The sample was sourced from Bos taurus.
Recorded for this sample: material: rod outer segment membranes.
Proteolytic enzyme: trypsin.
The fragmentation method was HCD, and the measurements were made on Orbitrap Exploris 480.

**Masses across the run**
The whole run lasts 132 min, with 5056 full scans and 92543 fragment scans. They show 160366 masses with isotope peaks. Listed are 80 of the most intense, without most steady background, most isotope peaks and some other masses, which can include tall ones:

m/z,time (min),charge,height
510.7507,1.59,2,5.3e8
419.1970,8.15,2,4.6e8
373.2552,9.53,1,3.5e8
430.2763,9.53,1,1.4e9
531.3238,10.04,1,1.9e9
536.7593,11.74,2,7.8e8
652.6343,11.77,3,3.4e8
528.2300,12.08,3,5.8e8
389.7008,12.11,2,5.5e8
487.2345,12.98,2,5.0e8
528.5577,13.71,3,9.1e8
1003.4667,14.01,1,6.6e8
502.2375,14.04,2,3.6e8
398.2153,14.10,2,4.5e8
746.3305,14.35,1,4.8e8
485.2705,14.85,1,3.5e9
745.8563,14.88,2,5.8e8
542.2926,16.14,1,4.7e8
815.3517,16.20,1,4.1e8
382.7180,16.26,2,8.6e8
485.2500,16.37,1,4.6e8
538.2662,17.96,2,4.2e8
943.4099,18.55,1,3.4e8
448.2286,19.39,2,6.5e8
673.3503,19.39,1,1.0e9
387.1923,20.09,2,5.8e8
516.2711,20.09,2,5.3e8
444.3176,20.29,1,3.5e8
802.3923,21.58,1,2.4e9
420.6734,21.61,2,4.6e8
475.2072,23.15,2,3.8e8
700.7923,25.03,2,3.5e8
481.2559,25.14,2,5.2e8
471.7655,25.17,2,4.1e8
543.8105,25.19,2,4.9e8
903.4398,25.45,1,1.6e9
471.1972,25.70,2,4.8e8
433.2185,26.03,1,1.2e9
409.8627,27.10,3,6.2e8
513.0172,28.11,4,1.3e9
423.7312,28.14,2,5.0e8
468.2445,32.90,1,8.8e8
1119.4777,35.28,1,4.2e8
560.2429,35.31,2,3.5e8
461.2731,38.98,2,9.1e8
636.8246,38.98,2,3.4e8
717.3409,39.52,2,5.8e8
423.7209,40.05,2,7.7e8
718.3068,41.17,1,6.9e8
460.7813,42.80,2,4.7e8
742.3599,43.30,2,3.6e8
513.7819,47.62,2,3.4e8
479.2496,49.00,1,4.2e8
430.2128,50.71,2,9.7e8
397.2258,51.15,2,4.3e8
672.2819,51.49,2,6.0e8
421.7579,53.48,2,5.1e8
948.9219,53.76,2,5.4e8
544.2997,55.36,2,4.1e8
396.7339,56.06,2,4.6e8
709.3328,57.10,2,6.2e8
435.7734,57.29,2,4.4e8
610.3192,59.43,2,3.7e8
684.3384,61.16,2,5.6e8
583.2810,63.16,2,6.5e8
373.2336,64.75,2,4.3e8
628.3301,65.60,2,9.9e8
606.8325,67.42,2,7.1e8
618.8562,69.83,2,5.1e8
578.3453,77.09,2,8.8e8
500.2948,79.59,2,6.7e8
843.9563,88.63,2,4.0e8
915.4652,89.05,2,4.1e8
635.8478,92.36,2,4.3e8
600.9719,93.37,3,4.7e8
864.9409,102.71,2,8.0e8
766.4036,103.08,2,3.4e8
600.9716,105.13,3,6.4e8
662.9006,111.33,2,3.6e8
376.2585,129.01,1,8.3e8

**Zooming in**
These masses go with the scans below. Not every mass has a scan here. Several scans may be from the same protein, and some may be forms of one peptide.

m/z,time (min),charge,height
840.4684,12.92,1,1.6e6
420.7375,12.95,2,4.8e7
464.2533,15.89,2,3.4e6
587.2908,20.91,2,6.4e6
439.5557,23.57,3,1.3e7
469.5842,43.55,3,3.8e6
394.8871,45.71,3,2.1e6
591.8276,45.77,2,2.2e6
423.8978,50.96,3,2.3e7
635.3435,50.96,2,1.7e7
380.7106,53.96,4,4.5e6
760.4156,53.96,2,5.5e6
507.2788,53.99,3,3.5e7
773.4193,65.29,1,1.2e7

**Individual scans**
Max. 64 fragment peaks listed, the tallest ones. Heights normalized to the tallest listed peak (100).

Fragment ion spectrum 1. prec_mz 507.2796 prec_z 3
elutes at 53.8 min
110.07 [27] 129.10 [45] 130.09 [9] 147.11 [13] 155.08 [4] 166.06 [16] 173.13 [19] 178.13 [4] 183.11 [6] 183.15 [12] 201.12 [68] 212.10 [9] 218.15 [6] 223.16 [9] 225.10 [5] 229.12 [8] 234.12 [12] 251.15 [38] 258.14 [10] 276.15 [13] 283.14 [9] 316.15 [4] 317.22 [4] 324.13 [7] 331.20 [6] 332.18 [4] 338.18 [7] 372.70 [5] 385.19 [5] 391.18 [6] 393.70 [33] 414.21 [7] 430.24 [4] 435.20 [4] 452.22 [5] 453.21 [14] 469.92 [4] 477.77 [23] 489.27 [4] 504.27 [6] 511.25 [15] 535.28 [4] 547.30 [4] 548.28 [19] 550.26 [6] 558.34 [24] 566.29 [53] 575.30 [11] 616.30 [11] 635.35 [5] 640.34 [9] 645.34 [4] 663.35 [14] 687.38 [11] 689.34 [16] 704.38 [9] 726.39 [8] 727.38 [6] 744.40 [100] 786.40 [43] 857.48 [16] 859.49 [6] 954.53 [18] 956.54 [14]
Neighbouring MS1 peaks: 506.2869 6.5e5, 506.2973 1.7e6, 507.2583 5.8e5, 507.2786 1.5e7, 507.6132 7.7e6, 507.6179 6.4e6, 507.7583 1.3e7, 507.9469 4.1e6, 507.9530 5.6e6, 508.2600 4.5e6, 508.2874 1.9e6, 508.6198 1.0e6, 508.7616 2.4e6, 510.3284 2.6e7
Proposed peptides:
#1 LHSLDPLGEARPSK [0.99]
Fragment matches:
110.07 [27](H immonium) 129.10 [45](y1-H2O) 130.09 [9](y1-NH3) 147.11 [13](y1) 155.08 [4](n/a) 166.06 [16](n/a) 173.13 [19](SL-CO internal) 178.13 [4](n/a) 183.11 [6](SL-H2O internal) 183.15 [12](n/a) 201.12 [68](SL internal) 212.10 [9](n/a) 218.15 [6](n/a) 223.16 [9](a2) 225.10 [5](HS internal) 229.12 [8](LD internal) 234.12 [12](n/a) 251.15 [38](b2) 258.14 [10](n/a) 276.15 [13](n/a) 283.14 [9](n/a) 316.15 [4](SLD internal) 317.22 [4](n/a) 324.13 [7](n/a) 331.20 [6](y3) 332.18 [4](b6^2) 338.18 [7](b3) 372.70 [5](y7^2) 385.19 [5](n/a) 391.18 [6](n/a) 393.70 [33](n/a) 414.21 [7](GEAR internal) 430.24 [4](n/a) 435.20 [4](n/a) 452.22 [5](n/a) 453.21 [14](HSLD internal) 469.92 [4](n/a) 477.77 [23](y9^2) 489.27 [4](n/a) 504.27 [6](n/a) 511.25 [15](n/a) 535.28 [4](y10^2) 547.30 [4](n/a) 548.28 [19](b5-H2O) 550.26 [6](n/a) 558.34 [24](y5) 566.29 [53](b5) 575.30 [11](n/a) 616.30 [11](n/a) 635.35 [5](y12^2) 640.34 [9](n/a) 645.34 [4](b6-H2O) 663.35 [14](b6) 687.38 [11](y6) 689.34 [16](n/a) 704.38 [9](n/a) 726.39 [8](y7-H2O) 727.38 [6](y7-NH3) 744.40 [100](y7) 786.40 [43](n/a) 857.48 [16](y8) 859.49 [6](n/a) 954.53 [18](y9) 956.54 [14](n/a)

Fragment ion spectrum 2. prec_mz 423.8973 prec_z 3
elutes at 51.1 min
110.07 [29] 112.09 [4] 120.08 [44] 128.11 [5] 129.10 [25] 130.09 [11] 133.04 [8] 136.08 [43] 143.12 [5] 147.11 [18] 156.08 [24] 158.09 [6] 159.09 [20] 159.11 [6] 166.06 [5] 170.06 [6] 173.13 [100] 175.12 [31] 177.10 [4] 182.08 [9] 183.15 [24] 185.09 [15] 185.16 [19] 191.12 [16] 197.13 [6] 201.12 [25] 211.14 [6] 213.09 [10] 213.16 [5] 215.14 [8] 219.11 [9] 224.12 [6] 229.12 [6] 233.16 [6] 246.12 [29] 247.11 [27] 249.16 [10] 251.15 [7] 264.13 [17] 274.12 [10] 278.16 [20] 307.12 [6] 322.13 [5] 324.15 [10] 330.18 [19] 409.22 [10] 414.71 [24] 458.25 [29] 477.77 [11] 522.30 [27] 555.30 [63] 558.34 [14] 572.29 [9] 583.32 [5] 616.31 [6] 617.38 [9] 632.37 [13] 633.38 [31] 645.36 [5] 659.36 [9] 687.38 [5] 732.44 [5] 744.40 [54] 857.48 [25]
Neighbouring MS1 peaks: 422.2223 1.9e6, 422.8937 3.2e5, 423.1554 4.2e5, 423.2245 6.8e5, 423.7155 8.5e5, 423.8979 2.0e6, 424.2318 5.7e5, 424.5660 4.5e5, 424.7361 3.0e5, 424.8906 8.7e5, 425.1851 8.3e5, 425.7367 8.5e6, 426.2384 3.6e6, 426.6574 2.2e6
Compared with scan 1, this peptide measures about 250.15 Da lighter. Shared peaks include that scan's y1, y5, y6, y7, y8 and y9^2.
Proposed peptides:
#1 SLDPLGEARPSK [0.99]
Fragment matches:
110.07 [29](n/a) 112.09 [4](R-NH3 immonium) 120.08 [44](n/a) 128.11 [5](n/a) 129.10 [25](y1-H2O) 130.09 [11](y1-NH3) 133.04 [8](n/a) 136.08 [43](n/a) 143.12 [5](n/a) 147.11 [18](y1) 156.08 [24](n/a) 158.09 [6](n/a) 159.09 [20](n/a) 159.11 [6](n/a) 166.06 [5](n/a) 170.06 [6](n/a) 173.13 [100](a2) 175.12 [31](n/a) 177.10 [4](n/a) 182.08 [9](n/a) 183.15 [24](n/a) 185.09 [15](n/a) 185.16 [19](n/a) 191.12 [16](n/a) 197.13 [6](n/a) 201.12 [25](b2) 211.14 [6](n/a) 213.09 [10](n/a) 213.16 [5](n/a) 215.14 [8](n/a) 219.11 [9](n/a) 224.12 [6](n/a) 229.12 [6](n/a) 233.16 [6](n/a) 246.12 [29](n/a) 247.11 [27](n/a) 249.16 [10](n/a) 251.15 [7](n/a) 264.13 [17](n/a) 274.12 [10](n/a) 278.16 [20](n/a) 307.12 [6](n/a) 322.13 [5](n/a) 324.15 [10](n/a) 330.18 [19](n/a) 409.22 [10](n/a) 414.71 [24](n/a) 458.25 [29](n/a) 477.77 [11](y9^2) 522.30 [27](n/a) 555.30 [63](n/a) 558.34 [14](y5) 572.29 [9](n/a) 583.32 [5](n/a) 616.31 [6](n/a) 617.38 [9](n/a) 632.37 [13](n/a) 633.38 [31](n/a) 645.36 [5](n/a) 659.36 [9](n/a) 687.38 [5](y6) 732.44 [5](n/a) 744.40 [54](y7) 857.48 [25](y8)

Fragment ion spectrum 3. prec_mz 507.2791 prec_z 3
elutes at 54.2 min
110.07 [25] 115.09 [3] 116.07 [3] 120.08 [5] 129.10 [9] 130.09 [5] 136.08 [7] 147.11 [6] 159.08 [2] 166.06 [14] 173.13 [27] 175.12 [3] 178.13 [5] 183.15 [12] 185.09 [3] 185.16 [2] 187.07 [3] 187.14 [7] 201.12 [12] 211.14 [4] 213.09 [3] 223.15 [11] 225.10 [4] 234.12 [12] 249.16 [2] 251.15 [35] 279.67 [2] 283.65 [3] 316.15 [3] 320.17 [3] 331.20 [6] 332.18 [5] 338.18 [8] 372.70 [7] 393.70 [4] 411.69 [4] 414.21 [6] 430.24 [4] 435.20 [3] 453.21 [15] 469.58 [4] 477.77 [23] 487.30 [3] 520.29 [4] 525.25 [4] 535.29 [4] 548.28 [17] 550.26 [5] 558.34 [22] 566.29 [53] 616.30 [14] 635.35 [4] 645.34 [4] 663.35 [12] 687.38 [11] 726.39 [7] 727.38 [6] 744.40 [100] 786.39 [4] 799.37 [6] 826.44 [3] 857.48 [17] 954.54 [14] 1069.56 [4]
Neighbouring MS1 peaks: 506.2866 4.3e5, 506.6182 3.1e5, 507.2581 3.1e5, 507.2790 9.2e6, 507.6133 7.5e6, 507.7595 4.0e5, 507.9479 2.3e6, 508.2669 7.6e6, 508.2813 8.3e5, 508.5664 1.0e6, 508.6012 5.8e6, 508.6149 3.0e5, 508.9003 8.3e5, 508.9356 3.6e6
The same precursor as scan 1 and at about the same time. The peaks in common include that scan's y6, y7, y7^2, y8, y9, y9^2, y10^2 and y12^2.
Proposed peptides:
#1 LHSLDPLGEARPSK [0.99]
Fragment matches:
110.07 [25](H immonium) 115.09 [3](n/a) 116.07 [3](n/a) 120.08 [5](n/a) 129.10 [9](y1-H2O) 130.09 [5](y1-NH3) 136.08 [7](n/a) 147.11 [6](y1) 159.08 [2](GE-CO internal) 166.06 [14](n/a) 173.13 [27](SL-CO internal) 175.12 [3](n/a) 178.13 [5](n/a) 183.15 [12](PL-CO internal) 185.09 [3](PS internal) 185.16 [2](n/a) 187.07 [3](GE internal) 187.14 [7](n/a) 201.12 [12](SL internal) 211.14 [4](PL internal) 213.09 [3](DP internal) 223.15 [11](a2) 225.10 [4](HS internal) 234.12 [12](n/a) 249.16 [2](n/a) 251.15 [35](b2) 279.67 [2](y5^2) 283.65 [3](b5^2) 316.15 [3](SLD internal) 320.17 [3](b3-H2O) 331.20 [6](y3) 332.18 [5](b6^2) 338.18 [8](b3) 372.70 [7](y7^2) 393.70 [4](n/a) 411.69 [4](n/a) 414.21 [6](GEAR internal) 430.24 [4](n/a) 435.20 [3](n/a) 453.21 [15](HSLD internal) 469.58 [4](y13^3) 477.77 [23](y9^2) 487.30 [3](y4) 520.29 [4](n/a) 525.25 [4](n/a) 535.29 [4](y10^2) 548.28 [17](b5-H2O) 550.26 [5](n/a) 558.34 [22](y5) 566.29 [53](b5) 616.30 [14](n/a) 635.35 [4](y12^2) 645.34 [4](b6-H2O) 663.35 [12](b6) 687.38 [11](y6) 726.39 [7](y7-H2O) 727.38 [6](y7-NH3) 744.40 [100](y7) 786.39 [4](n/a) 799.37 [6](n/a) 826.44 [3](n/a) 857.48 [17](y8) 954.54 [14](y9) 1069.56 [4](y10)

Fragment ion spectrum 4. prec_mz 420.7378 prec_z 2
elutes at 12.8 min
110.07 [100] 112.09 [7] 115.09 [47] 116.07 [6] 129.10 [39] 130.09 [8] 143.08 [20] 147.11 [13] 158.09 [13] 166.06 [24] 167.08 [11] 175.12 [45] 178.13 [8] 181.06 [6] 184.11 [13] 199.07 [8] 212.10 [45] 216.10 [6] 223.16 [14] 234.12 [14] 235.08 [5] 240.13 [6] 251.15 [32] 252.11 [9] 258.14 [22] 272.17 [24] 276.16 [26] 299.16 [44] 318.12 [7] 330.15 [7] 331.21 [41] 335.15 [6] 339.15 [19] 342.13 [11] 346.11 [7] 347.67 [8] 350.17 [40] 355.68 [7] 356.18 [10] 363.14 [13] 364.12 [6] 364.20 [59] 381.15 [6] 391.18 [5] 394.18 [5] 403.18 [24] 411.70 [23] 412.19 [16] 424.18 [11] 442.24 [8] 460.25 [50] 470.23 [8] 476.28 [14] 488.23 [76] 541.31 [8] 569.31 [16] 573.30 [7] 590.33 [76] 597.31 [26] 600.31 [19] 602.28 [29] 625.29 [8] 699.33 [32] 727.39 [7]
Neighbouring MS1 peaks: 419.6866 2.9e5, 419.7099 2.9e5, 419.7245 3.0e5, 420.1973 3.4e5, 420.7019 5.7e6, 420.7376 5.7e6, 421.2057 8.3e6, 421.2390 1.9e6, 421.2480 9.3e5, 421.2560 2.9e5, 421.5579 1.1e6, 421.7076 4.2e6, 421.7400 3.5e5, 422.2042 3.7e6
Proposed peptides:
#1 LHNSTIR [0.95]
Fragment matches:
110.07 [100](H immonium) 112.09 [7](R-NH3 immonium) 115.09 [47](n/a) 116.07 [6](n/a) 129.10 [39](n/a) 130.09 [8](n/a) 143.08 [20](n/a) 147.11 [13](n/a) 158.09 [13](y1-NH3) 166.06 [24](n/a) 167.08 [11](n/a) 175.12 [45](y1) 178.13 [8](n/a) 181.06 [6](n/a) 184.11 [13](n/a) 199.07 [8](n/a) 212.10 [45](n/a) 216.10 [6](n/a) 223.16 [14](a2) 234.12 [14](n/a) 235.08 [5](n/a) 240.13 [6](n/a) 251.15 [32](b2) 252.11 [9](n/a) 258.14 [22](n/a) 272.17 [24](n/a) 276.16 [26](n/a) 299.16 [44](n/a) 318.12 [7](n/a) 330.15 [7](n/a) 331.21 [41](n/a) 335.15 [6](n/a) 339.15 [19](n/a) 342.13 [11](n/a) 346.11 [7](n/a) 347.67 [8](n/a) 350.17 [40](n/a) 355.68 [7](y6-NH3^2) 356.18 [10](n/a) 363.14 [13](n/a) 364.12 [6](n/a) 364.20 [59](y6^2) 381.15 [6](n/a) 391.18 [5](n/a) 394.18 [5](n/a) 403.18 [24](n/a) 411.70 [23](n/a) 412.19 [16](n/a) 424.18 [11](n/a) 442.24 [8](n/a) 460.25 [50](n/a) 470.23 [8](n/a) 476.28 [14](y4) 488.23 [76](n/a) 541.31 [8](n/a) 569.31 [16](n/a) 573.30 [7](y5-NH3) 590.33 [76](y5) 597.31 [26](n/a) 600.31 [19](n/a) 602.28 [29](n/a) 625.29 [8](n/a) 699.33 [32](n/a) 727.39 [7](y6)

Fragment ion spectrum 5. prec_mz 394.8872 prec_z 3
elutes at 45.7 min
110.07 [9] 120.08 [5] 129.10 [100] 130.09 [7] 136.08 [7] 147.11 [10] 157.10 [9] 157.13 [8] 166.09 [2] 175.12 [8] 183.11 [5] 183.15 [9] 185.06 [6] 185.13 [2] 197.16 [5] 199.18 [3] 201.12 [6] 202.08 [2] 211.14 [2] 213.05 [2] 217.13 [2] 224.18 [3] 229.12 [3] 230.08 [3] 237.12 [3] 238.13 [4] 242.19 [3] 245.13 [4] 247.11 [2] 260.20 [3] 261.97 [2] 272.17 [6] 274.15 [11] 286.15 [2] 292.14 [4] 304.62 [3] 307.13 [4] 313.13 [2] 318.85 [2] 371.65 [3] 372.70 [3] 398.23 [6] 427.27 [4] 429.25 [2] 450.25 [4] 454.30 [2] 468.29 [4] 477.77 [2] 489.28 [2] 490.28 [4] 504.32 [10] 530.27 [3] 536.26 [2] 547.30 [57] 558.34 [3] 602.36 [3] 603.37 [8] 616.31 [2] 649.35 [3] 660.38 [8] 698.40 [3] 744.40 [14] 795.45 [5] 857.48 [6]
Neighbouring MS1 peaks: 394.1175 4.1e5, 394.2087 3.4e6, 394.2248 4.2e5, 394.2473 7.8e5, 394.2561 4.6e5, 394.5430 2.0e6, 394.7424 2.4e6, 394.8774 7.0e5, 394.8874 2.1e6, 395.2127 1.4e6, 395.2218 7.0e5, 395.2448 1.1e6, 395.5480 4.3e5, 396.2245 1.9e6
Relative to scan 2, the neutral mass is about 87.03 Da lighter. The peaks in common include that scan's y1, y5, y7, y8 and y9^2.
Proposed peptides:
#1 LDPLGEARPSK [0.99]
Fragment matches:
110.07 [9](n/a) 120.08 [5](n/a) 129.10 [100](y1-H2O) 130.09 [7](y1-NH3) 136.08 [7](n/a) 147.11 [10](y1) 157.10 [9](y3-H2O^2) 157.13 [8](n/a) 166.09 [2](n/a) 175.12 [8](n/a) 183.11 [5](n/a) 183.15 [9](n/a) 185.06 [6](n/a) 185.13 [2](n/a) 197.16 [5](n/a) 199.18 [3](n/a) 201.12 [6](a2) 202.08 [2](n/a) 211.14 [2](n/a) 213.05 [2](n/a) 217.13 [2](n/a) 224.18 [3](n/a) 229.12 [3](b2) 230.08 [3](n/a) 237.12 [3](n/a) 238.13 [4](n/a) 242.19 [3](n/a) 245.13 [4](n/a) 247.11 [2](n/a) 260.20 [3](n/a) 261.97 [2](n/a) 272.17 [6](n/a) 274.15 [11](n/a) 286.15 [2](n/a) 292.14 [4](n/a) 304.62 [3](n/a) 307.13 [4](n/a) 313.13 [2](n/a) 318.85 [2](y9^3) 371.65 [3](n/a) 372.70 [3](y7^2) 398.23 [6](n/a) 427.27 [4](n/a) 429.25 [2](y8^2) 450.25 [4](n/a) 454.30 [2](n/a) 468.29 [4](n/a) 477.77 [2](y9^2) 489.28 [2](n/a) 490.28 [4](n/a) 504.32 [10](n/a) 530.27 [3](n/a) 536.26 [2](n/a) 547.30 [57](n/a) 558.34 [3](y5) 602.36 [3](n/a) 603.37 [8](n/a) 616.31 [2](n/a) 649.35 [3](n/a) 660.38 [8](n/a) 698.40 [3](n/a) 744.40 [14](y7) 795.45 [5](n/a) 857.48 [6](y8)

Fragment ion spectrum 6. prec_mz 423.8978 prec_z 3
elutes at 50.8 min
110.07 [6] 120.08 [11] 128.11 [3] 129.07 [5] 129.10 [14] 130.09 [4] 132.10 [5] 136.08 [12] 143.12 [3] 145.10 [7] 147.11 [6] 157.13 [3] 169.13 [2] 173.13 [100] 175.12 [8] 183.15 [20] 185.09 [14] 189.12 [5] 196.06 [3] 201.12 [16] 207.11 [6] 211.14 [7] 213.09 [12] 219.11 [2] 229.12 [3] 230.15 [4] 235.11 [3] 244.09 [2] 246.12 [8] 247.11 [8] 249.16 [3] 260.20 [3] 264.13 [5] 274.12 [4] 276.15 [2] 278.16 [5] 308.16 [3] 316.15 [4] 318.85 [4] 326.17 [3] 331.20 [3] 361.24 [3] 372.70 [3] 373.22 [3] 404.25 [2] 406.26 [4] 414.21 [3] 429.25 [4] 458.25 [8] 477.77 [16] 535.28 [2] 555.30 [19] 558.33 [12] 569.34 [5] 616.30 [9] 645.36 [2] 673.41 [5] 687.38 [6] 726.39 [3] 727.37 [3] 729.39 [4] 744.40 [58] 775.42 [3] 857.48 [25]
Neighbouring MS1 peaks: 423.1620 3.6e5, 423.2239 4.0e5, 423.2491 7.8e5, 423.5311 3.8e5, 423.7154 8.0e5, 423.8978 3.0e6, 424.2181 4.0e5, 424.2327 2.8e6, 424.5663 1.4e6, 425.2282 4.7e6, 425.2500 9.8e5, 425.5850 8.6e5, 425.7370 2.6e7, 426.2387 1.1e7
The same precursor as scan 2 and at about the same time. Shared peaks include that scan's b2, y1, y5, y6, y7, y8 and y9^2.
Proposed peptides:
#1 SLDPLGEARPSK [0.99]
Fragment matches:
110.07 [6](n/a) 120.08 [11](n/a) 128.11 [3](n/a) 129.07 [5](n/a) 129.10 [14](y1-H2O) 130.09 [4](y1-NH3) 132.10 [5](n/a) 136.08 [12](n/a) 143.12 [3](n/a) 145.10 [7](n/a) 147.11 [6](y1) 157.13 [3](n/a) 169.13 [2](n/a) 173.13 [100](a2) 175.12 [8](n/a) 183.15 [20](PL-CO internal) 185.09 [14](PS internal) 189.12 [5](n/a) 196.06 [3](n/a) 201.12 [16](b2) 207.11 [6](n/a) 211.14 [7](PL internal) 213.09 [12](DP internal) 219.11 [2](n/a) 229.12 [3](LD internal) 230.15 [4](n/a) 235.11 [3](n/a) 244.09 [2](n/a) 246.12 [8](n/a) 247.11 [8](n/a) 249.16 [3](n/a) 260.20 [3](n/a) 264.13 [5](n/a) 274.12 [4](n/a) 276.15 [2](n/a) 278.16 [5](n/a) 308.16 [3](n/a) 316.15 [4](b3) 318.85 [4](y9^3) 326.17 [3](LDP internal) 331.20 [3](y3) 361.24 [3](n/a) 372.70 [3](y7^2) 373.22 [3](n/a) 404.25 [2](n/a) 406.26 [4](n/a) 414.21 [3](GEAR internal) 429.25 [4](y8^2) 458.25 [8](n/a) 477.77 [16](y9^2) 535.28 [2](y10^2) 555.30 [19](n/a) 558.33 [12](y5) 569.34 [5](n/a) 616.30 [9](n/a) 645.36 [2](n/a) 673.41 [5](n/a) 687.38 [6](y6) 726.39 [3](y7-H2O) 727.37 [3](y7-NH3) 729.39 [4](n/a) 744.40 [58](y7) 775.42 [3](n/a) 857.48 [25](y8)

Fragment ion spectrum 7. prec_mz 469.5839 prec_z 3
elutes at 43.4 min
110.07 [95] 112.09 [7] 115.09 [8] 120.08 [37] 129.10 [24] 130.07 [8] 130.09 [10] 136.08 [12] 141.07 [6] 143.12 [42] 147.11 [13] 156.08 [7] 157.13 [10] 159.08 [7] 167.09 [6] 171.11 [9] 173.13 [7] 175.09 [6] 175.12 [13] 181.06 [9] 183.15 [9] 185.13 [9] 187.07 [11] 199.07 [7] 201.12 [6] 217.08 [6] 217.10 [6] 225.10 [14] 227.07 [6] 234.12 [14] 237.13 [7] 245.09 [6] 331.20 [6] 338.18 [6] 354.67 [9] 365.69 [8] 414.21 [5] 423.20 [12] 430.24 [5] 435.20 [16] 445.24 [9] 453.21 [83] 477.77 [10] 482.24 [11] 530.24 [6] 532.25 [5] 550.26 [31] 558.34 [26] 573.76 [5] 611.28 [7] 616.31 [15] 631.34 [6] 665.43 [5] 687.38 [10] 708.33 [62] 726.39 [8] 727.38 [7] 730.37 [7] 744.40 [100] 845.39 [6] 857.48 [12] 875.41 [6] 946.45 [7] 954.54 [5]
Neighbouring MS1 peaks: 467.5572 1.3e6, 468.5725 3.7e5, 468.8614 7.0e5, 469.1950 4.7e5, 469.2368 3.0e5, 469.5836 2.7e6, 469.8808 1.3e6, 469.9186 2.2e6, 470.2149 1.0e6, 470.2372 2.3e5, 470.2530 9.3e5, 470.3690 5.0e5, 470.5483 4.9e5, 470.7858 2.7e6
Against scan 3, this peptide measures about 113.09 Da lighter. Shared peaks include that scan's y1, y3, y5, y6, y7, y8, y9 and y9^2. Shifted by that mass: scan 3's b3 to 225.10 (b2 here), b5 to 453.21 (b4 here), b6 to 550.26 (b5 here).
Proposed peptides:
#1 HSLDPLGEARPSK [0.99]
Fragment matches:
110.07 [95](H immonium) 112.09 [7](R-NH3 immonium) 115.09 [8](n/a) 120.08 [37](n/a) 129.10 [24](y1-H2O) 130.07 [8](n/a) 130.09 [10](y1-NH3) 136.08 [12](n/a) 141.07 [6](n/a) 143.12 [42](LG-CO internal) 147.11 [13](y1) 156.08 [7](n/a) 157.13 [10](n/a) 159.08 [7](GE-CO internal) 167.09 [6](n/a) 171.11 [9](LG internal) 173.13 [7](SL-CO internal) 175.09 [6](n/a) 175.12 [13](n/a) 181.06 [9](n/a) 183.15 [9](n/a) 185.13 [9](n/a) 187.07 [11](GE internal) 199.07 [7](n/a) 201.12 [6](SL internal) 217.08 [6](n/a) 217.10 [6](n/a) 225.10 [14](b2) 227.07 [6](n/a) 234.12 [14](n/a) 237.13 [7](n/a) 245.09 [6](n/a) 331.20 [6](y3) 338.18 [6](b3) 354.67 [9](n/a) 365.69 [8](n/a) 414.21 [5](GEAR internal) 423.20 [12](n/a) 430.24 [5](n/a) 435.20 [16](b4-H2O) 445.24 [9](n/a) 453.21 [83](b4) 477.77 [10](y9^2) 482.24 [11](n/a) 530.24 [6](n/a) 532.25 [5](b5-H2O) 550.26 [31](b5) 558.34 [26](y5) 573.76 [5](n/a) 611.28 [7](n/a) 616.31 [15](n/a) 631.34 [6](n/a) 665.43 [5](n/a) 687.38 [10](y6) 708.33 [62](n/a) 726.39 [8](y7-H2O) 727.38 [7](y7-NH3) 730.37 [7](n/a) 744.40 [100](y7) 845.39 [6](n/a) 857.48 [12](y8) 875.41 [6](n/a) 946.45 [7](n/a) 954.54 [5](y9)

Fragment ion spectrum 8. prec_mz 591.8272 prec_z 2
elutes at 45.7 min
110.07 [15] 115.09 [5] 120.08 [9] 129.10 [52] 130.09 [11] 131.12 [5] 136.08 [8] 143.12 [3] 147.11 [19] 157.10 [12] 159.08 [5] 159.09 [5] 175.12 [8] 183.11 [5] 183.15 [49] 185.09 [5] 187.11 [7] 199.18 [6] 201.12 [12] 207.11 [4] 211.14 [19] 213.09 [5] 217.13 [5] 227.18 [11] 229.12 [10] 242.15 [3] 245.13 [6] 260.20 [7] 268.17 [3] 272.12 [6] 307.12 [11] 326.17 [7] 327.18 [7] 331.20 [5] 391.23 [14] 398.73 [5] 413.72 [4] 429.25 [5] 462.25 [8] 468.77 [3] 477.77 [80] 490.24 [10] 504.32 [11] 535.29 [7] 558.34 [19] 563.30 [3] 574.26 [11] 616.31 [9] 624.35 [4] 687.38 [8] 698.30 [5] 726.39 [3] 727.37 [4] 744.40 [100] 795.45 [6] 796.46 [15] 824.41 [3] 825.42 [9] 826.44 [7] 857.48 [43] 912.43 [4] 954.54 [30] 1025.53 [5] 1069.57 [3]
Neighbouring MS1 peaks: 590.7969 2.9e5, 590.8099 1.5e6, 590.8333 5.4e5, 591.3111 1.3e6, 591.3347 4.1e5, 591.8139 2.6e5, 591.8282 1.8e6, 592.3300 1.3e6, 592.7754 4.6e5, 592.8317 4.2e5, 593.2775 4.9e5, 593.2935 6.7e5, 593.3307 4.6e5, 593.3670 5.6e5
The same neutral mass as scan 5, in a different charge state and at about the same time. Shared peaks include that scan's b2, y1, y5, y7, y8, y8^2 and y9^2.
Proposed peptides:
#1 LDPLGEARPSK [0.99]
Fragment matches:
110.07 [15](n/a) 115.09 [5](n/a) 120.08 [9](n/a) 129.10 [52](y1-H2O) 130.09 [11](y1-NH3) 131.12 [5](n/a) 136.08 [8](n/a) 143.12 [3](n/a) 147.11 [19](y1) 157.10 [12](PS-CO internal) 159.08 [5](n/a) 159.09 [5](n/a) 175.12 [8](n/a) 183.11 [5](n/a) 183.15 [49](PL-CO internal) 185.09 [5](PS internal) 187.11 [7](n/a) 199.18 [6](n/a) 201.12 [12](a2) 207.11 [4](n/a) 211.14 [19](PL internal) 213.09 [5](DP internal) 217.13 [5](n/a) 227.18 [11](n/a) 229.12 [10](b2) 242.15 [3](n/a) 245.13 [6](n/a) 260.20 [7](n/a) 268.17 [3](PLG internal) 272.12 [6](n/a) 307.12 [11](n/a) 326.17 [7](b3) 327.18 [7](n/a) 331.20 [5](y3) 391.23 [14](n/a) 398.73 [5](n/a) 413.72 [4](n/a) 429.25 [5](y8^2) 462.25 [8](n/a) 468.77 [3](y9-H2O^2) 477.77 [80](y9^2) 490.24 [10](n/a) 504.32 [11](n/a) 535.29 [7](y10^2) 558.34 [19](y5) 563.30 [3](n/a) 574.26 [11](n/a) 616.31 [9](n/a) 624.35 [4](PLGEAR internal) 687.38 [8](y6) 698.30 [5](n/a) 726.39 [3](y7-H2O) 727.37 [4](y7-NH3) 744.40 [100](y7) 795.45 [6](n/a) 796.46 [15](n/a) 824.41 [3](n/a) 825.42 [9](n/a) 826.44 [7](n/a) 857.48 [43](y8) 912.43 [4](n/a) 954.54 [30](y9) 1025.53 [5](n/a) 1069.57 [3](y10)

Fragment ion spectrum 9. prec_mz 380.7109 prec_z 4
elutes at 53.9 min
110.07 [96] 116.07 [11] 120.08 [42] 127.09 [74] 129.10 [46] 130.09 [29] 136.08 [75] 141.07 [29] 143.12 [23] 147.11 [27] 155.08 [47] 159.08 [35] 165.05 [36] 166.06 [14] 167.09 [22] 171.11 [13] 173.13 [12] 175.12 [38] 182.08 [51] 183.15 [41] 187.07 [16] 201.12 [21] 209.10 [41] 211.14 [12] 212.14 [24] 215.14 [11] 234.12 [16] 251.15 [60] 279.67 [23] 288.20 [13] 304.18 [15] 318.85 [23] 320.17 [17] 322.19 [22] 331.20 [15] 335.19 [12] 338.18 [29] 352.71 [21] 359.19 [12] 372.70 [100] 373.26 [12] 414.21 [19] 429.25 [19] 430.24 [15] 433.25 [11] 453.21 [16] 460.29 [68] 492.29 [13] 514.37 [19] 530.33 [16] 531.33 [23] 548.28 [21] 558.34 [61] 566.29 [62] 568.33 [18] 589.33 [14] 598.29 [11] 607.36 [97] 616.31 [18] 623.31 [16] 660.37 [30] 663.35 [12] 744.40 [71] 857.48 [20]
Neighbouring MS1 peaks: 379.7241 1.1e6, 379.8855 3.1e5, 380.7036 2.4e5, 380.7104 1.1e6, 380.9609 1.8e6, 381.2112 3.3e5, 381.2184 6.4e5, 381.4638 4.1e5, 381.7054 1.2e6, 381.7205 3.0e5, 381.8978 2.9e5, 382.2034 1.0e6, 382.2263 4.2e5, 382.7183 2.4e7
The same neutral mass as scan 3, at another charge and at about the same time. The peaks in common include that scan's b6, y1, y3, y5, y5^2, y7, y7^2 and y8.
Proposed peptides:
#1 LHSLDPLGEARPSK [0.99]
Fragment matches:
110.07 [96](H immonium) 116.07 [11](n/a) 120.08 [42](n/a) 127.09 [74](n/a) 129.10 [46](y1-H2O) 130.09 [29](y1-NH3) 136.08 [75](n/a) 141.07 [29](n/a) 143.12 [23](n/a) 147.11 [27](y1) 155.08 [47](n/a) 159.08 [35](n/a) 165.05 [36](n/a) 166.06 [14](n/a) 167.09 [22](n/a) 171.11 [13](n/a) 173.13 [12](n/a) 175.12 [38](n/a) 182.08 [51](n/a) 183.15 [41](n/a) 187.07 [16](n/a) 201.12 [21](n/a) 209.10 [41](n/a) 211.14 [12](n/a) 212.14 [24](n/a) 215.14 [11](n/a) 234.12 [16](n/a) 251.15 [60](b2) 279.67 [23](y5^2) 288.20 [13](n/a) 304.18 [15](n/a) 318.85 [23](y9^3) 320.17 [17](b3-H2O) 322.19 [22](n/a) 331.20 [15](y3) 335.19 [12](y6-H2O^2) 338.18 [29](b3) 352.71 [21](n/a) 359.19 [12](n/a) 372.70 [100](y7^2) 373.26 [12](n/a) 414.21 [19](GEAR internal) 429.25 [19](y8^2) 430.24 [15](n/a) 433.25 [11](b4-H2O) 453.21 [16](HSLD internal) 460.29 [68](n/a) 492.29 [13](n/a) 514.37 [19](n/a) 530.33 [16](n/a) 531.33 [23](n/a) 548.28 [21](b5-H2O) 558.34 [61](y5) 566.29 [62](b5) 568.33 [18](n/a) 589.33 [14](n/a) 598.29 [11](n/a) 607.36 [97](n/a) 616.31 [18](n/a) 623.31 [16](n/a) 660.37 [30](n/a) 663.35 [12](b6) 744.40 [71](y7) 857.48 [20](y8)

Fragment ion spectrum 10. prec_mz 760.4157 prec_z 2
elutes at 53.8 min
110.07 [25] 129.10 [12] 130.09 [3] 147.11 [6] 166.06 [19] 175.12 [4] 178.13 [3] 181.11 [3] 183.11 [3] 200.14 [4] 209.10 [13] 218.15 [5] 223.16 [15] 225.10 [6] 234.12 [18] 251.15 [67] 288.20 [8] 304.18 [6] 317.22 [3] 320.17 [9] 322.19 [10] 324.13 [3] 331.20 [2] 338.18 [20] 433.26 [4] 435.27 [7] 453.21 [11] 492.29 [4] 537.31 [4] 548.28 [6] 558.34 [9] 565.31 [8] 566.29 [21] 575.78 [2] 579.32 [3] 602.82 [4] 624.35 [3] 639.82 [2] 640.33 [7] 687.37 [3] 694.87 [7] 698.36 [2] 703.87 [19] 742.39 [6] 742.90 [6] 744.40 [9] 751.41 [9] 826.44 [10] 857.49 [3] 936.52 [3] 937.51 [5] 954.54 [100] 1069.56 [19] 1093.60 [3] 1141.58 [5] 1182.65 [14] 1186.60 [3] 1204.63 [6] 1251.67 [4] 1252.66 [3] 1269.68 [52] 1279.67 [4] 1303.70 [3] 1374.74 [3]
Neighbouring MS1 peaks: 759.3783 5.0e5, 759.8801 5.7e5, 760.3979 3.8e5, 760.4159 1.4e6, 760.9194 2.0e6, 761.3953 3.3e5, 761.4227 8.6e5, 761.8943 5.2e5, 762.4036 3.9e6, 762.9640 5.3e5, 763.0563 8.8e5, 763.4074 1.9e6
The same neutral mass as scan 1, at another charge and at about the same time. The peaks in common include scan 1's b3, b5, y1, y3, y5, y7, y8 and y9.
Proposed peptides:
#1 LHSLDPLGEARPSK [0.99]
Fragment matches:
110.07 [25](H immonium) 129.10 [12](y1-H2O) 130.09 [3](y1-NH3) 147.11 [6](y1) 166.06 [19](n/a) 175.12 [4](n/a) 178.13 [3](n/a) 181.11 [3](n/a) 183.11 [3](n/a) 200.14 [4](n/a) 209.10 [13](n/a) 218.15 [5](n/a) 223.16 [15](a2) 225.10 [6](HS internal) 234.12 [18](n/a) 251.15 [67](b2) 288.20 [8](n/a) 304.18 [6](n/a) 317.22 [3](n/a) 320.17 [9](b3-H2O) 322.19 [10](n/a) 324.13 [3](n/a) 331.20 [2](y3) 338.18 [20](b3) 433.26 [4](b4-H2O) 435.27 [7](n/a) 453.21 [11](HSLD internal) 492.29 [4](n/a) 537.31 [4](n/a) 548.28 [6](b5-H2O) 558.34 [9](y5) 565.31 [8](n/a) 566.29 [21](b5) 575.78 [2](n/a) 579.32 [3](n/a) 602.82 [4](n/a) 624.35 [3](PLGEAR internal) 639.82 [2](n/a) 640.33 [7](n/a) 687.37 [3](n/a) 694.87 [7](y13-H2O^2) 698.36 [2](n/a) 703.87 [19](y13^2) 742.39 [6](n/a) 742.90 [6](n/a) 744.40 [9](y7) 751.41 [9](precursor-H2O^2) 826.44 [10](n/a) 857.49 [3](y8) 936.52 [3](y9-H2O) 937.51 [5](y9-NH3) 954.54 [100](y9) 1069.56 [19](y10) 1093.60 [3](n/a) 1141.58 [5](n/a) 1182.65 [14](y11) 1186.60 [3](n/a) 1204.63 [6](n/a) 1251.67 [4](y12-H2O) 1252.66 [3](y12-NH3) 1269.68 [52](y12) 1279.67 [4](n/a) 1303.70 [3](n/a) 1374.74 [3](n/a)

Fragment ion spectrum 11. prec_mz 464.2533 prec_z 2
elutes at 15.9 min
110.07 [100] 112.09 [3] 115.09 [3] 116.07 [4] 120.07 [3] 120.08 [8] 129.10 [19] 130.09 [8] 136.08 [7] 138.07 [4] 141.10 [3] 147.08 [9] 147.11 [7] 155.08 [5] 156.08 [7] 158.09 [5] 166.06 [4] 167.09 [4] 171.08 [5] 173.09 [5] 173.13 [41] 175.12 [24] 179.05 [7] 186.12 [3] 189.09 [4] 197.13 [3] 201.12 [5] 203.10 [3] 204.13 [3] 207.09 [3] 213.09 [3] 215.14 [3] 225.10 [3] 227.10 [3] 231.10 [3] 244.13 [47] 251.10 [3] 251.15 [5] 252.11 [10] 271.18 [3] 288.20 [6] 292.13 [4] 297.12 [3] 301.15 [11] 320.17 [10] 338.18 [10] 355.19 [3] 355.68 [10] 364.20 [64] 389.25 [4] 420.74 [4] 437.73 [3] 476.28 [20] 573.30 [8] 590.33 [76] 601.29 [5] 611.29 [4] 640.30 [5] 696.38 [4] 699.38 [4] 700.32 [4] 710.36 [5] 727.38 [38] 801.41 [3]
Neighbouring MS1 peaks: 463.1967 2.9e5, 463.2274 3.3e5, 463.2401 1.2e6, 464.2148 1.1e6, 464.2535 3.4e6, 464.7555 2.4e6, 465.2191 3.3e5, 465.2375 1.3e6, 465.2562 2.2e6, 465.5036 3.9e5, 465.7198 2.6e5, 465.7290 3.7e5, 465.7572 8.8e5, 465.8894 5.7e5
Compared with scan 4, the neutral mass is about 87.03 Da heavier. Recurring here: that scan's y1, y4, y5, y6 and y6^2. Moved by the same mass: scan 4's b2 to 338.18 (b3 here).
Proposed peptides:
#1 SLHNSTIR [0.99]
Fragment matches:
110.07 [100](H immonium) 112.09 [3](R-NH3 immonium) 115.09 [3](n/a) 116.07 [4](n/a) 120.07 [3](n/a) 120.08 [8](n/a) 129.10 [19](n/a) 130.09 [8](n/a) 136.08 [7](n/a) 138.07 [4](n/a) 141.10 [3](n/a) 147.08 [9](n/a) 147.11 [7](n/a) 155.08 [5](n/a) 156.08 [7](n/a) 158.09 [5](y1-NH3) 166.06 [4](n/a) 167.09 [4](n/a) 171.08 [5](ST-H2O internal) 173.09 [5](n/a) 173.13 [41](a2) 175.12 [24](y1) 179.05 [7](n/a) 186.12 [3](n/a) 189.09 [4](ST internal) 197.13 [3](TI-H2O internal) 201.12 [5](b2) 203.10 [3](n/a) 204.13 [3](n/a) 207.09 [3](n/a) 213.09 [3](n/a) 215.14 [3](TI internal) 225.10 [3](n/a) 227.10 [3](n/a) 231.10 [3](n/a) 244.13 [47](n/a) 251.10 [3](n/a) 251.15 [5](LH internal) 252.11 [10](HN internal) 271.18 [3](y2-NH3) 288.20 [6](y2) 292.13 [4](n/a) 297.12 [3](n/a) 301.15 [11](n/a) 320.17 [10](b3-H2O) 338.18 [10](b3) 355.19 [3](y6-H2O^2) 355.68 [10](y6-NH3^2) 364.20 [64](y6^2) 389.25 [4](y3) 420.74 [4](y7^2) 437.73 [3](n/a) 476.28 [20](y4) 573.30 [8](y5-NH3) 590.33 [76](y5) 601.29 [5](n/a) 611.29 [4](n/a) 640.30 [5](b6) 696.38 [4](n/a) 699.38 [4](n/a) 700.32 [4](n/a) 710.36 [5](y6-NH3) 727.38 [38](y6) 801.41 [3](n/a)

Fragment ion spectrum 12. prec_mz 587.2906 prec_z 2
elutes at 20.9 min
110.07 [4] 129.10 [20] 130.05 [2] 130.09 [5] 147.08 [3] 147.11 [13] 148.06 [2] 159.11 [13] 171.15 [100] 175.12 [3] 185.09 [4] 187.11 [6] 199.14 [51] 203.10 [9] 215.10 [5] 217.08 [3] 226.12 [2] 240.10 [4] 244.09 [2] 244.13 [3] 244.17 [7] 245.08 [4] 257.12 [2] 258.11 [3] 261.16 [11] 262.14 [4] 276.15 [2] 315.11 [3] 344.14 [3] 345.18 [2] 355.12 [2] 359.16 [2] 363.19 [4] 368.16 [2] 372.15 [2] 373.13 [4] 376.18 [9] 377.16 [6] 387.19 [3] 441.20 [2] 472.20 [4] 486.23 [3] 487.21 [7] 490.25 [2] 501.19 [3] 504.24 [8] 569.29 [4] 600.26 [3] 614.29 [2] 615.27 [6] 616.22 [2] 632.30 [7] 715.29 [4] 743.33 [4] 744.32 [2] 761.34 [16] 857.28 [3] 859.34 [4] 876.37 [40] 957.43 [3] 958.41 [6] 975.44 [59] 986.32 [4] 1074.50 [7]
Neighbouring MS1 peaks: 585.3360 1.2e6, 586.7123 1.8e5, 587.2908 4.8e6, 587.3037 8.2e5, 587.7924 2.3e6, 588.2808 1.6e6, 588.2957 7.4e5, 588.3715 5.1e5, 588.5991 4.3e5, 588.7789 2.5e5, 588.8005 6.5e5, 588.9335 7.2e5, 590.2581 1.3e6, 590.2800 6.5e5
Proposed peptides:
#1 VVVDEQQDNK [0.99]
Fragment matches:
110.07 [4](n/a) 129.10 [20](y1-H2O) 130.05 [2](n/a) 130.09 [5](y1-NH3) 147.08 [3](n/a) 147.11 [13](y1) 148.06 [2](n/a) 159.11 [13](n/a) 171.15 [100](a2) 175.12 [3](n/a) 185.09 [4](n/a) 187.11 [6](VD-CO internal) 199.14 [51](b2) 203.10 [9](n/a) 215.10 [5](VD internal) 217.08 [3](DE-CO internal) 226.12 [2](n/a) 240.10 [4](EQ-H2O internal) 244.09 [2](QD internal) 244.13 [3](y2-NH3) 244.17 [7](n/a) 245.08 [4](DE internal) 257.12 [2](QQ internal) 258.11 [3](EQ internal) 261.16 [11](y2) 262.14 [4](n/a) 276.15 [2](n/a) 315.11 [3](n/a) 344.14 [3](VDE internal) 345.18 [2](n/a) 355.12 [2](DEQ-H2O internal) 359.16 [2](y3-NH3) 363.19 [4](n/a) 368.16 [2](n/a) 372.15 [2](QQD internal) 373.13 [4](DEQ internal) 376.18 [9](y3) 377.16 [6](n/a) 387.19 [3](n/a) 441.20 [2](n/a) 472.20 [4](VDEQ internal) 486.23 [3](y4-H2O) 487.21 [7](y4-NH3) 490.25 [2](n/a) 501.19 [3](DEQQ internal) 504.24 [8](y4) 569.29 [4](n/a) 600.26 [3](n/a) 614.29 [2](y5-H2O) 615.27 [6](y5-NH3) 616.22 [2](n/a) 632.30 [7](y5) 715.29 [4](n/a) 743.33 [4](y6-H2O) 744.32 [2](y6-NH3) 761.34 [16](y6) 857.28 [3](n/a) 859.34 [4](y7-NH3) 876.37 [40](y7) 957.43 [3](y8-H2O) 958.41 [6](y8-NH3) 975.44 [59](y8) 986.32 [4](n/a) 1074.50 [7](y9)

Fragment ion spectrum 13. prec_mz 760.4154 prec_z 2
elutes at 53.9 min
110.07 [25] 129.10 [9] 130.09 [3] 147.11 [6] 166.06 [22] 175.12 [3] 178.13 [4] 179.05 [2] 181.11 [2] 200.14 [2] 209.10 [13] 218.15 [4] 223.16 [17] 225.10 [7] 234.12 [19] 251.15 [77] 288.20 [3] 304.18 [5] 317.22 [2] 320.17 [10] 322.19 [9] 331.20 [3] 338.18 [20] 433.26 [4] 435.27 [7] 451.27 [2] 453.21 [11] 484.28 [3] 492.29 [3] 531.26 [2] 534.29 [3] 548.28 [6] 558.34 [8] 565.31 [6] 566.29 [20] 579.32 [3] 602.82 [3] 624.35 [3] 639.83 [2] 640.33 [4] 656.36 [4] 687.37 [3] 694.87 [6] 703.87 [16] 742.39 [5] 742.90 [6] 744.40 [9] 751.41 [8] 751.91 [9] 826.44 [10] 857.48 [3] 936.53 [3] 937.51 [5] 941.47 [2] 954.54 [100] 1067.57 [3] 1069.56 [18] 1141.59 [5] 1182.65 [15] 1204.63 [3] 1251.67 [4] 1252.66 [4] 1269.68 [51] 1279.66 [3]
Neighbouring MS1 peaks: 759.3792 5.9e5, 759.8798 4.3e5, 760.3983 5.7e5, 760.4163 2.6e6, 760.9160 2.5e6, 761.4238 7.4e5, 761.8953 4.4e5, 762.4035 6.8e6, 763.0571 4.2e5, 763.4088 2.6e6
The same precursor as scan 10 and at about the same time. Recurring here: that scan's y5, y7, y8, y9, y10, y11, y12 and y13^2.
Proposed peptides:
#1 LHSLDPLGEARPSK [0.99]
Fragment matches:
110.07 [25](H immonium) 129.10 [9](y1-H2O) 130.09 [3](y1-NH3) 147.11 [6](y1) 166.06 [22](n/a) 175.12 [3](n/a) 178.13 [4](n/a) 179.05 [2](n/a) 181.11 [2](n/a) 200.14 [2](n/a) 209.10 [13](n/a) 218.15 [4](n/a) 223.16 [17](a2) 225.10 [7](HS internal) 234.12 [19](n/a) 251.15 [77](b2) 288.20 [3](n/a) 304.18 [5](n/a) 317.22 [2](n/a) 320.17 [10](b3-H2O) 322.19 [9](n/a) 331.20 [3](y3) 338.18 [20](b3) 433.26 [4](b4-H2O) 435.27 [7](n/a) 451.27 [2](b4) 453.21 [11](HSLD internal) 484.28 [3](n/a) 492.29 [3](n/a) 531.26 [2](n/a) 534.29 [3](n/a) 548.28 [6](b5-H2O) 558.34 [8](y5) 565.31 [6](n/a) 566.29 [20](b5) 579.32 [3](n/a) 602.82 [3](n/a) 624.35 [3](PLGEAR internal) 639.83 [2](n/a) 640.33 [4](n/a) 656.36 [4](n/a) 687.37 [3](y6) 694.87 [6](y13-H2O^2) 703.87 [16](y13^2) 742.39 [5](n/a) 742.90 [6](n/a) 744.40 [9](y7) 751.41 [8](precursor-H2O^2) 751.91 [9](precursor-H2O^2+i) 826.44 [10](n/a) 857.48 [3](y8) 936.53 [3](y9-H2O) 937.51 [5](y9-NH3) 941.47 [2](n/a) 954.54 [100](y9) 1067.57 [3](n/a) 1069.56 [18](y10) 1141.59 [5](n/a) 1182.65 [15](y11) 1204.63 [3](n/a) 1251.67 [4](y12-H2O) 1252.66 [4](y12-H2O+i) 1269.68 [51](y12) 1279.66 [3](n/a)

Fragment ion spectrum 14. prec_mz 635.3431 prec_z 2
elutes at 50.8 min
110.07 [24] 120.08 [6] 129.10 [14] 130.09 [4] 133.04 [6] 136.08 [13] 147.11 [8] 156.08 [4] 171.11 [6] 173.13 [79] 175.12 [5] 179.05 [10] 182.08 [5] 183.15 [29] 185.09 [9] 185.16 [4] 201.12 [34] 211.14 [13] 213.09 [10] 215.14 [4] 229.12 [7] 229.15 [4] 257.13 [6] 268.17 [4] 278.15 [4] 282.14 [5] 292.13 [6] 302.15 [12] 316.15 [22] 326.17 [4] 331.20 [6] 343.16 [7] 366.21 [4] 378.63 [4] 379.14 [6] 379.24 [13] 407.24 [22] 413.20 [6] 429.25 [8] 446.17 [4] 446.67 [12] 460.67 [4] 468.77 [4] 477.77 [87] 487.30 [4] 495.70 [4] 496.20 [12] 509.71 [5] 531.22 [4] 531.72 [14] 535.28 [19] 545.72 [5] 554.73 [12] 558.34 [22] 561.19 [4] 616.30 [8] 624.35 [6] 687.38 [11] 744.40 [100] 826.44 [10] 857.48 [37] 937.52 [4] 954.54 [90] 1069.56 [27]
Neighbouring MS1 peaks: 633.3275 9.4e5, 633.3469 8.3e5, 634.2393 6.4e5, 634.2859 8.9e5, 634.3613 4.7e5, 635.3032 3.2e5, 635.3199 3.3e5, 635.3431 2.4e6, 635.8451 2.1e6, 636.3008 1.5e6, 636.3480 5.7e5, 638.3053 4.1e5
Same neutral mass as scan 6, in a different charge state and at about the same time. The peaks in common include that scan's y3, y5, y6, y7, y8, y8^2, y9^2 and y10^2.
Proposed peptides:
#1 SLDPLGEARPSK [0.99]
Fragment matches:
110.07 [24](n/a) 120.08 [6](n/a) 129.10 [14](y1-H2O) 130.09 [4](y1-NH3) 133.04 [6](n/a) 136.08 [13](n/a) 147.11 [8](y1) 156.08 [4](n/a) 171.11 [6](LG internal) 173.13 [79](a2) 175.12 [5](n/a) 179.05 [10](n/a) 182.08 [5](n/a) 183.15 [29](PL-CO internal) 185.09 [9](PS internal) 185.16 [4](n/a) 201.12 [34](b2) 211.14 [13](PL internal) 213.09 [10](DP internal) 215.14 [4](n/a) 229.12 [7](LD internal) 229.15 [4](n/a) 257.13 [6](n/a) 268.17 [4](PLG internal) 278.15 [4](n/a) 282.14 [5](n/a) 292.13 [6](n/a) 302.15 [12](n/a) 316.15 [22](b3) 326.17 [4](LDP internal) 331.20 [6](y3) 343.16 [7](n/a) 366.21 [4](n/a) 378.63 [4](n/a) 379.14 [6](n/a) 379.24 [13](n/a) 407.24 [22](n/a) 413.20 [6](b4) 429.25 [8](y8^2) 446.17 [4](n/a) 446.67 [12](n/a) 460.67 [4](n/a) 468.77 [4](y9-H2O^2) 477.77 [87](y9^2) 487.30 [4](y4) 495.70 [4](n/a) 496.20 [12](n/a) 509.71 [5](n/a) 531.22 [4](n/a) 531.72 [14](n/a) 535.28 [19](y10^2) 545.72 [5](n/a) 554.73 [12](n/a) 558.34 [22](y5) 561.19 [4](n/a) 616.30 [8](n/a) 624.35 [6](PLGEAR internal) 687.38 [11](y6) 744.40 [100](y7) 826.44 [10](n/a) 857.48 [37](y8) 937.52 [4](y9-NH3) 954.54 [90](y9) 1069.56 [27](y10)

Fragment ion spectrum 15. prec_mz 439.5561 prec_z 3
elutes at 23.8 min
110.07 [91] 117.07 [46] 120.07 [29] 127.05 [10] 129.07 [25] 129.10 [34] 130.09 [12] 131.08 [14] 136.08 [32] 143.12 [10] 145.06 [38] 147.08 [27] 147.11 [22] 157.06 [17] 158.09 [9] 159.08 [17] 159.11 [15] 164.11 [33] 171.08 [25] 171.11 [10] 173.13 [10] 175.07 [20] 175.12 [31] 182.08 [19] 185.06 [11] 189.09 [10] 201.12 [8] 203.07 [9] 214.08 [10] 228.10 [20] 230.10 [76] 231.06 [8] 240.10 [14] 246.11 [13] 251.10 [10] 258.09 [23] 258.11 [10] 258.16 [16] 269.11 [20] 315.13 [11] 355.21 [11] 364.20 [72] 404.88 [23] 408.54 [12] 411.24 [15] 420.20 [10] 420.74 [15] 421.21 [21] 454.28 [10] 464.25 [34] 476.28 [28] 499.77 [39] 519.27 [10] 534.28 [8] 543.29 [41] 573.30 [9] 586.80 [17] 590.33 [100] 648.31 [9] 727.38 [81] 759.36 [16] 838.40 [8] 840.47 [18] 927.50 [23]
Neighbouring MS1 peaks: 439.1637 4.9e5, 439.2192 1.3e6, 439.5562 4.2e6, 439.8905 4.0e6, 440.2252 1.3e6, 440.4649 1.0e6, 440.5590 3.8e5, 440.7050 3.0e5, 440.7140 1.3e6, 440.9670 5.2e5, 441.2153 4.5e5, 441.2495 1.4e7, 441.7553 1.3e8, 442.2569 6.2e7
Compared with scan 11, the neutral mass is about 389.15 Da heavier. The peaks in common include that scan's y1, y4, y5, y6, y6^2 and y7^2.
Proposed peptides:
#1 GSSSASLHNSTIR [0.99]
Fragment matches:
110.07 [91](H immonium) 117.07 [46](a2) 120.07 [29](n/a) 127.05 [10](b2-H2O) 129.07 [25](n/a) 129.10 [34](n/a) 130.09 [12](n/a) 131.08 [14](SA-CO internal) 136.08 [32](n/a) 143.12 [10](n/a) 145.06 [38](b2) 147.08 [27](SS-CO internal) 147.11 [22](n/a) 157.06 [17](SS-H2O internal) 158.09 [9](y1-NH3) 159.08 [17](SA internal) 159.11 [15](n/a) 164.11 [33](n/a) 171.08 [25](ST-H2O internal) 171.11 [10](n/a) 173.13 [10](SL-CO internal) 175.07 [20](SS internal) 175.12 [31](y1) 182.08 [19](n/a) 185.06 [11](n/a) 189.09 [10](ST internal) 201.12 [8](SL internal) 203.07 [9](n/a) 214.08 [10](b3-H2O) 228.10 [20](SSA-H2O internal) 230.10 [76](n/a) 231.06 [8](n/a) 240.10 [14](n/a) 246.11 [13](SSA internal) 251.10 [10](n/a) 258.09 [23](n/a) 258.11 [10](n/a) 258.16 [16](n/a) 269.11 [20](n/a) 315.13 [11](n/a) 355.21 [11](n/a) 364.20 [72](y6^2) 404.88 [23](n/a) 408.54 [12](n/a) 411.24 [15](n/a) 420.20 [10](n/a) 420.74 [15](y7^2) 421.21 [21](n/a) 454.28 [10](n/a) 464.25 [34](y8^2) 476.28 [28](y4) 499.77 [39](y9^2) 519.27 [10](n/a) 534.28 [8](y10-H2O^2) 543.29 [41](y10^2) 573.30 [9](y5-NH3) 586.80 [17](y11^2) 590.33 [100](y5) 648.31 [9](n/a) 727.38 [81](y6) 759.36 [16](n/a) 838.40 [8](n/a) 840.47 [18](y7) 927.50 [23](y8)

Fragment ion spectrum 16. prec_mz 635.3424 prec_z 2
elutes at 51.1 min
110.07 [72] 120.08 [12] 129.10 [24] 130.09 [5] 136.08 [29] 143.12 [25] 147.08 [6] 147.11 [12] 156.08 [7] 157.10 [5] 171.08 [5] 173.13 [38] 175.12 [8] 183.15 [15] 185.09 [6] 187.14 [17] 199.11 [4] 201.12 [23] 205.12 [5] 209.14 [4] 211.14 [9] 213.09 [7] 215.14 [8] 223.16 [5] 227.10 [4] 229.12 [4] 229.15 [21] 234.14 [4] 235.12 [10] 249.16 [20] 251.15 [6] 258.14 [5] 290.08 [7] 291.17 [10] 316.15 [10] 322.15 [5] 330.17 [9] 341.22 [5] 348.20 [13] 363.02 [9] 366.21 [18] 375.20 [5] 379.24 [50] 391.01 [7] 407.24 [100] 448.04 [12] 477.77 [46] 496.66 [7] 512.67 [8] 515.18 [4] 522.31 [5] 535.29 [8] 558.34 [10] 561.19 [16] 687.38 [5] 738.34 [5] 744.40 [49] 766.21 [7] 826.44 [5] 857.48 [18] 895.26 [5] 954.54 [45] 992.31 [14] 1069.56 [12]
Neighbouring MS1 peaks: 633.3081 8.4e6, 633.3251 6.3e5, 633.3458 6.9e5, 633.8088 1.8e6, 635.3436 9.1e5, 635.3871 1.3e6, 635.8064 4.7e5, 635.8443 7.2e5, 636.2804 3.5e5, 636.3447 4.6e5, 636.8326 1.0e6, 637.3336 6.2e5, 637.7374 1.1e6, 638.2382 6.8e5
Same neutral mass as scan 2, at another charge and at about the same time. Recurring here: scan 2's b2, y1, y5, y6, y7, y8 and y9^2.
Proposed peptides:
#1 SLDPLGEARPSK [0.99]
Fragment matches:
110.07 [72](n/a) 120.08 [12](n/a) 129.10 [24](y1-H2O) 130.09 [5](y1-NH3) 136.08 [29](n/a) 143.12 [25](n/a) 147.08 [6](n/a) 147.11 [12](y1) 156.08 [7](n/a) 157.10 [5](n/a) 171.08 [5](n/a) 173.13 [38](a2) 175.12 [8](n/a) 183.15 [15](n/a) 185.09 [6](n/a) 187.14 [17](n/a) 199.11 [4](n/a) 201.12 [23](b2) 205.12 [5](n/a) 209.14 [4](n/a) 211.14 [9](n/a) 213.09 [7](n/a) 215.14 [8](n/a) 223.16 [5](n/a) 227.10 [4](n/a) 229.12 [4](n/a) 229.15 [21](n/a) 234.14 [4](y2) 235.12 [10](n/a) 249.16 [20](n/a) 251.15 [6](n/a) 258.14 [5](n/a) 290.08 [7](n/a) 291.17 [10](n/a) 316.15 [10](b3) 322.15 [5](n/a) 330.17 [9](n/a) 341.22 [5](n/a) 348.20 [13](n/a) 363.02 [9](n/a) 366.21 [18](n/a) 375.20 [5](n/a) 379.24 [50](n/a) 391.01 [7](n/a) 407.24 [100](n/a) 448.04 [12](n/a) 477.77 [46](y9^2) 496.66 [7](n/a) 512.67 [8](n/a) 515.18 [4](n/a) 522.31 [5](n/a) 535.29 [8](y10^2) 558.34 [10](y5) 561.19 [16](n/a) 687.38 [5](y6) 738.34 [5](n/a) 744.40 [49](y7) 766.21 [7](n/a) 826.44 [5](n/a) 857.48 [18](y8) 895.26 [5](n/a) 954.54 [45](y9) 992.31 [14](n/a) 1069.56 [12](y10)

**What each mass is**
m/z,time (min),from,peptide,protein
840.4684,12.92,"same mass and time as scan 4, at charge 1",LHNSTIR,SLC24A1
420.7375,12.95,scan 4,LHNSTIR,SLC24A1
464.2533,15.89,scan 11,SLHNSTIR,SLC24A1
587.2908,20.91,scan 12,VVVDEQQDNK,SLC24A1
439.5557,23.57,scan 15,GSSSASLHNSTIR,SLC24A1
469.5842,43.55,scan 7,HSLDPLGEARPSK,SLC24A1
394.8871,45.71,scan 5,LDPLGEARPSK,SLC24A1
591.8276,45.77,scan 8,LDPLGEARPSK,SLC24A1
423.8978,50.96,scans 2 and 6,SLDPLGEARPSK,SLC24A1
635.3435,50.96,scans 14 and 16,SLDPLGEARPSK,SLC24A1
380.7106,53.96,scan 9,LHSLDPLGEARPSK,SLC24A1
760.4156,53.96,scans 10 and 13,LHSLDPLGEARPSK,SLC24A1
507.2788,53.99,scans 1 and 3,LHSLDPLGEARPSK,SLC24A1
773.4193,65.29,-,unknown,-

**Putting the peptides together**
- Scans 1, 2, 3, 4, 5, 6, 7, 8, 9, 10, 11, 12, 13, 14, 15 and 16: 8 peptides of Sodium/potassium/calcium exchanger 1 (SLC24A1, Q28139). These scans cover residues 630-639, 650-662 and 670-683 of its 1216 residues.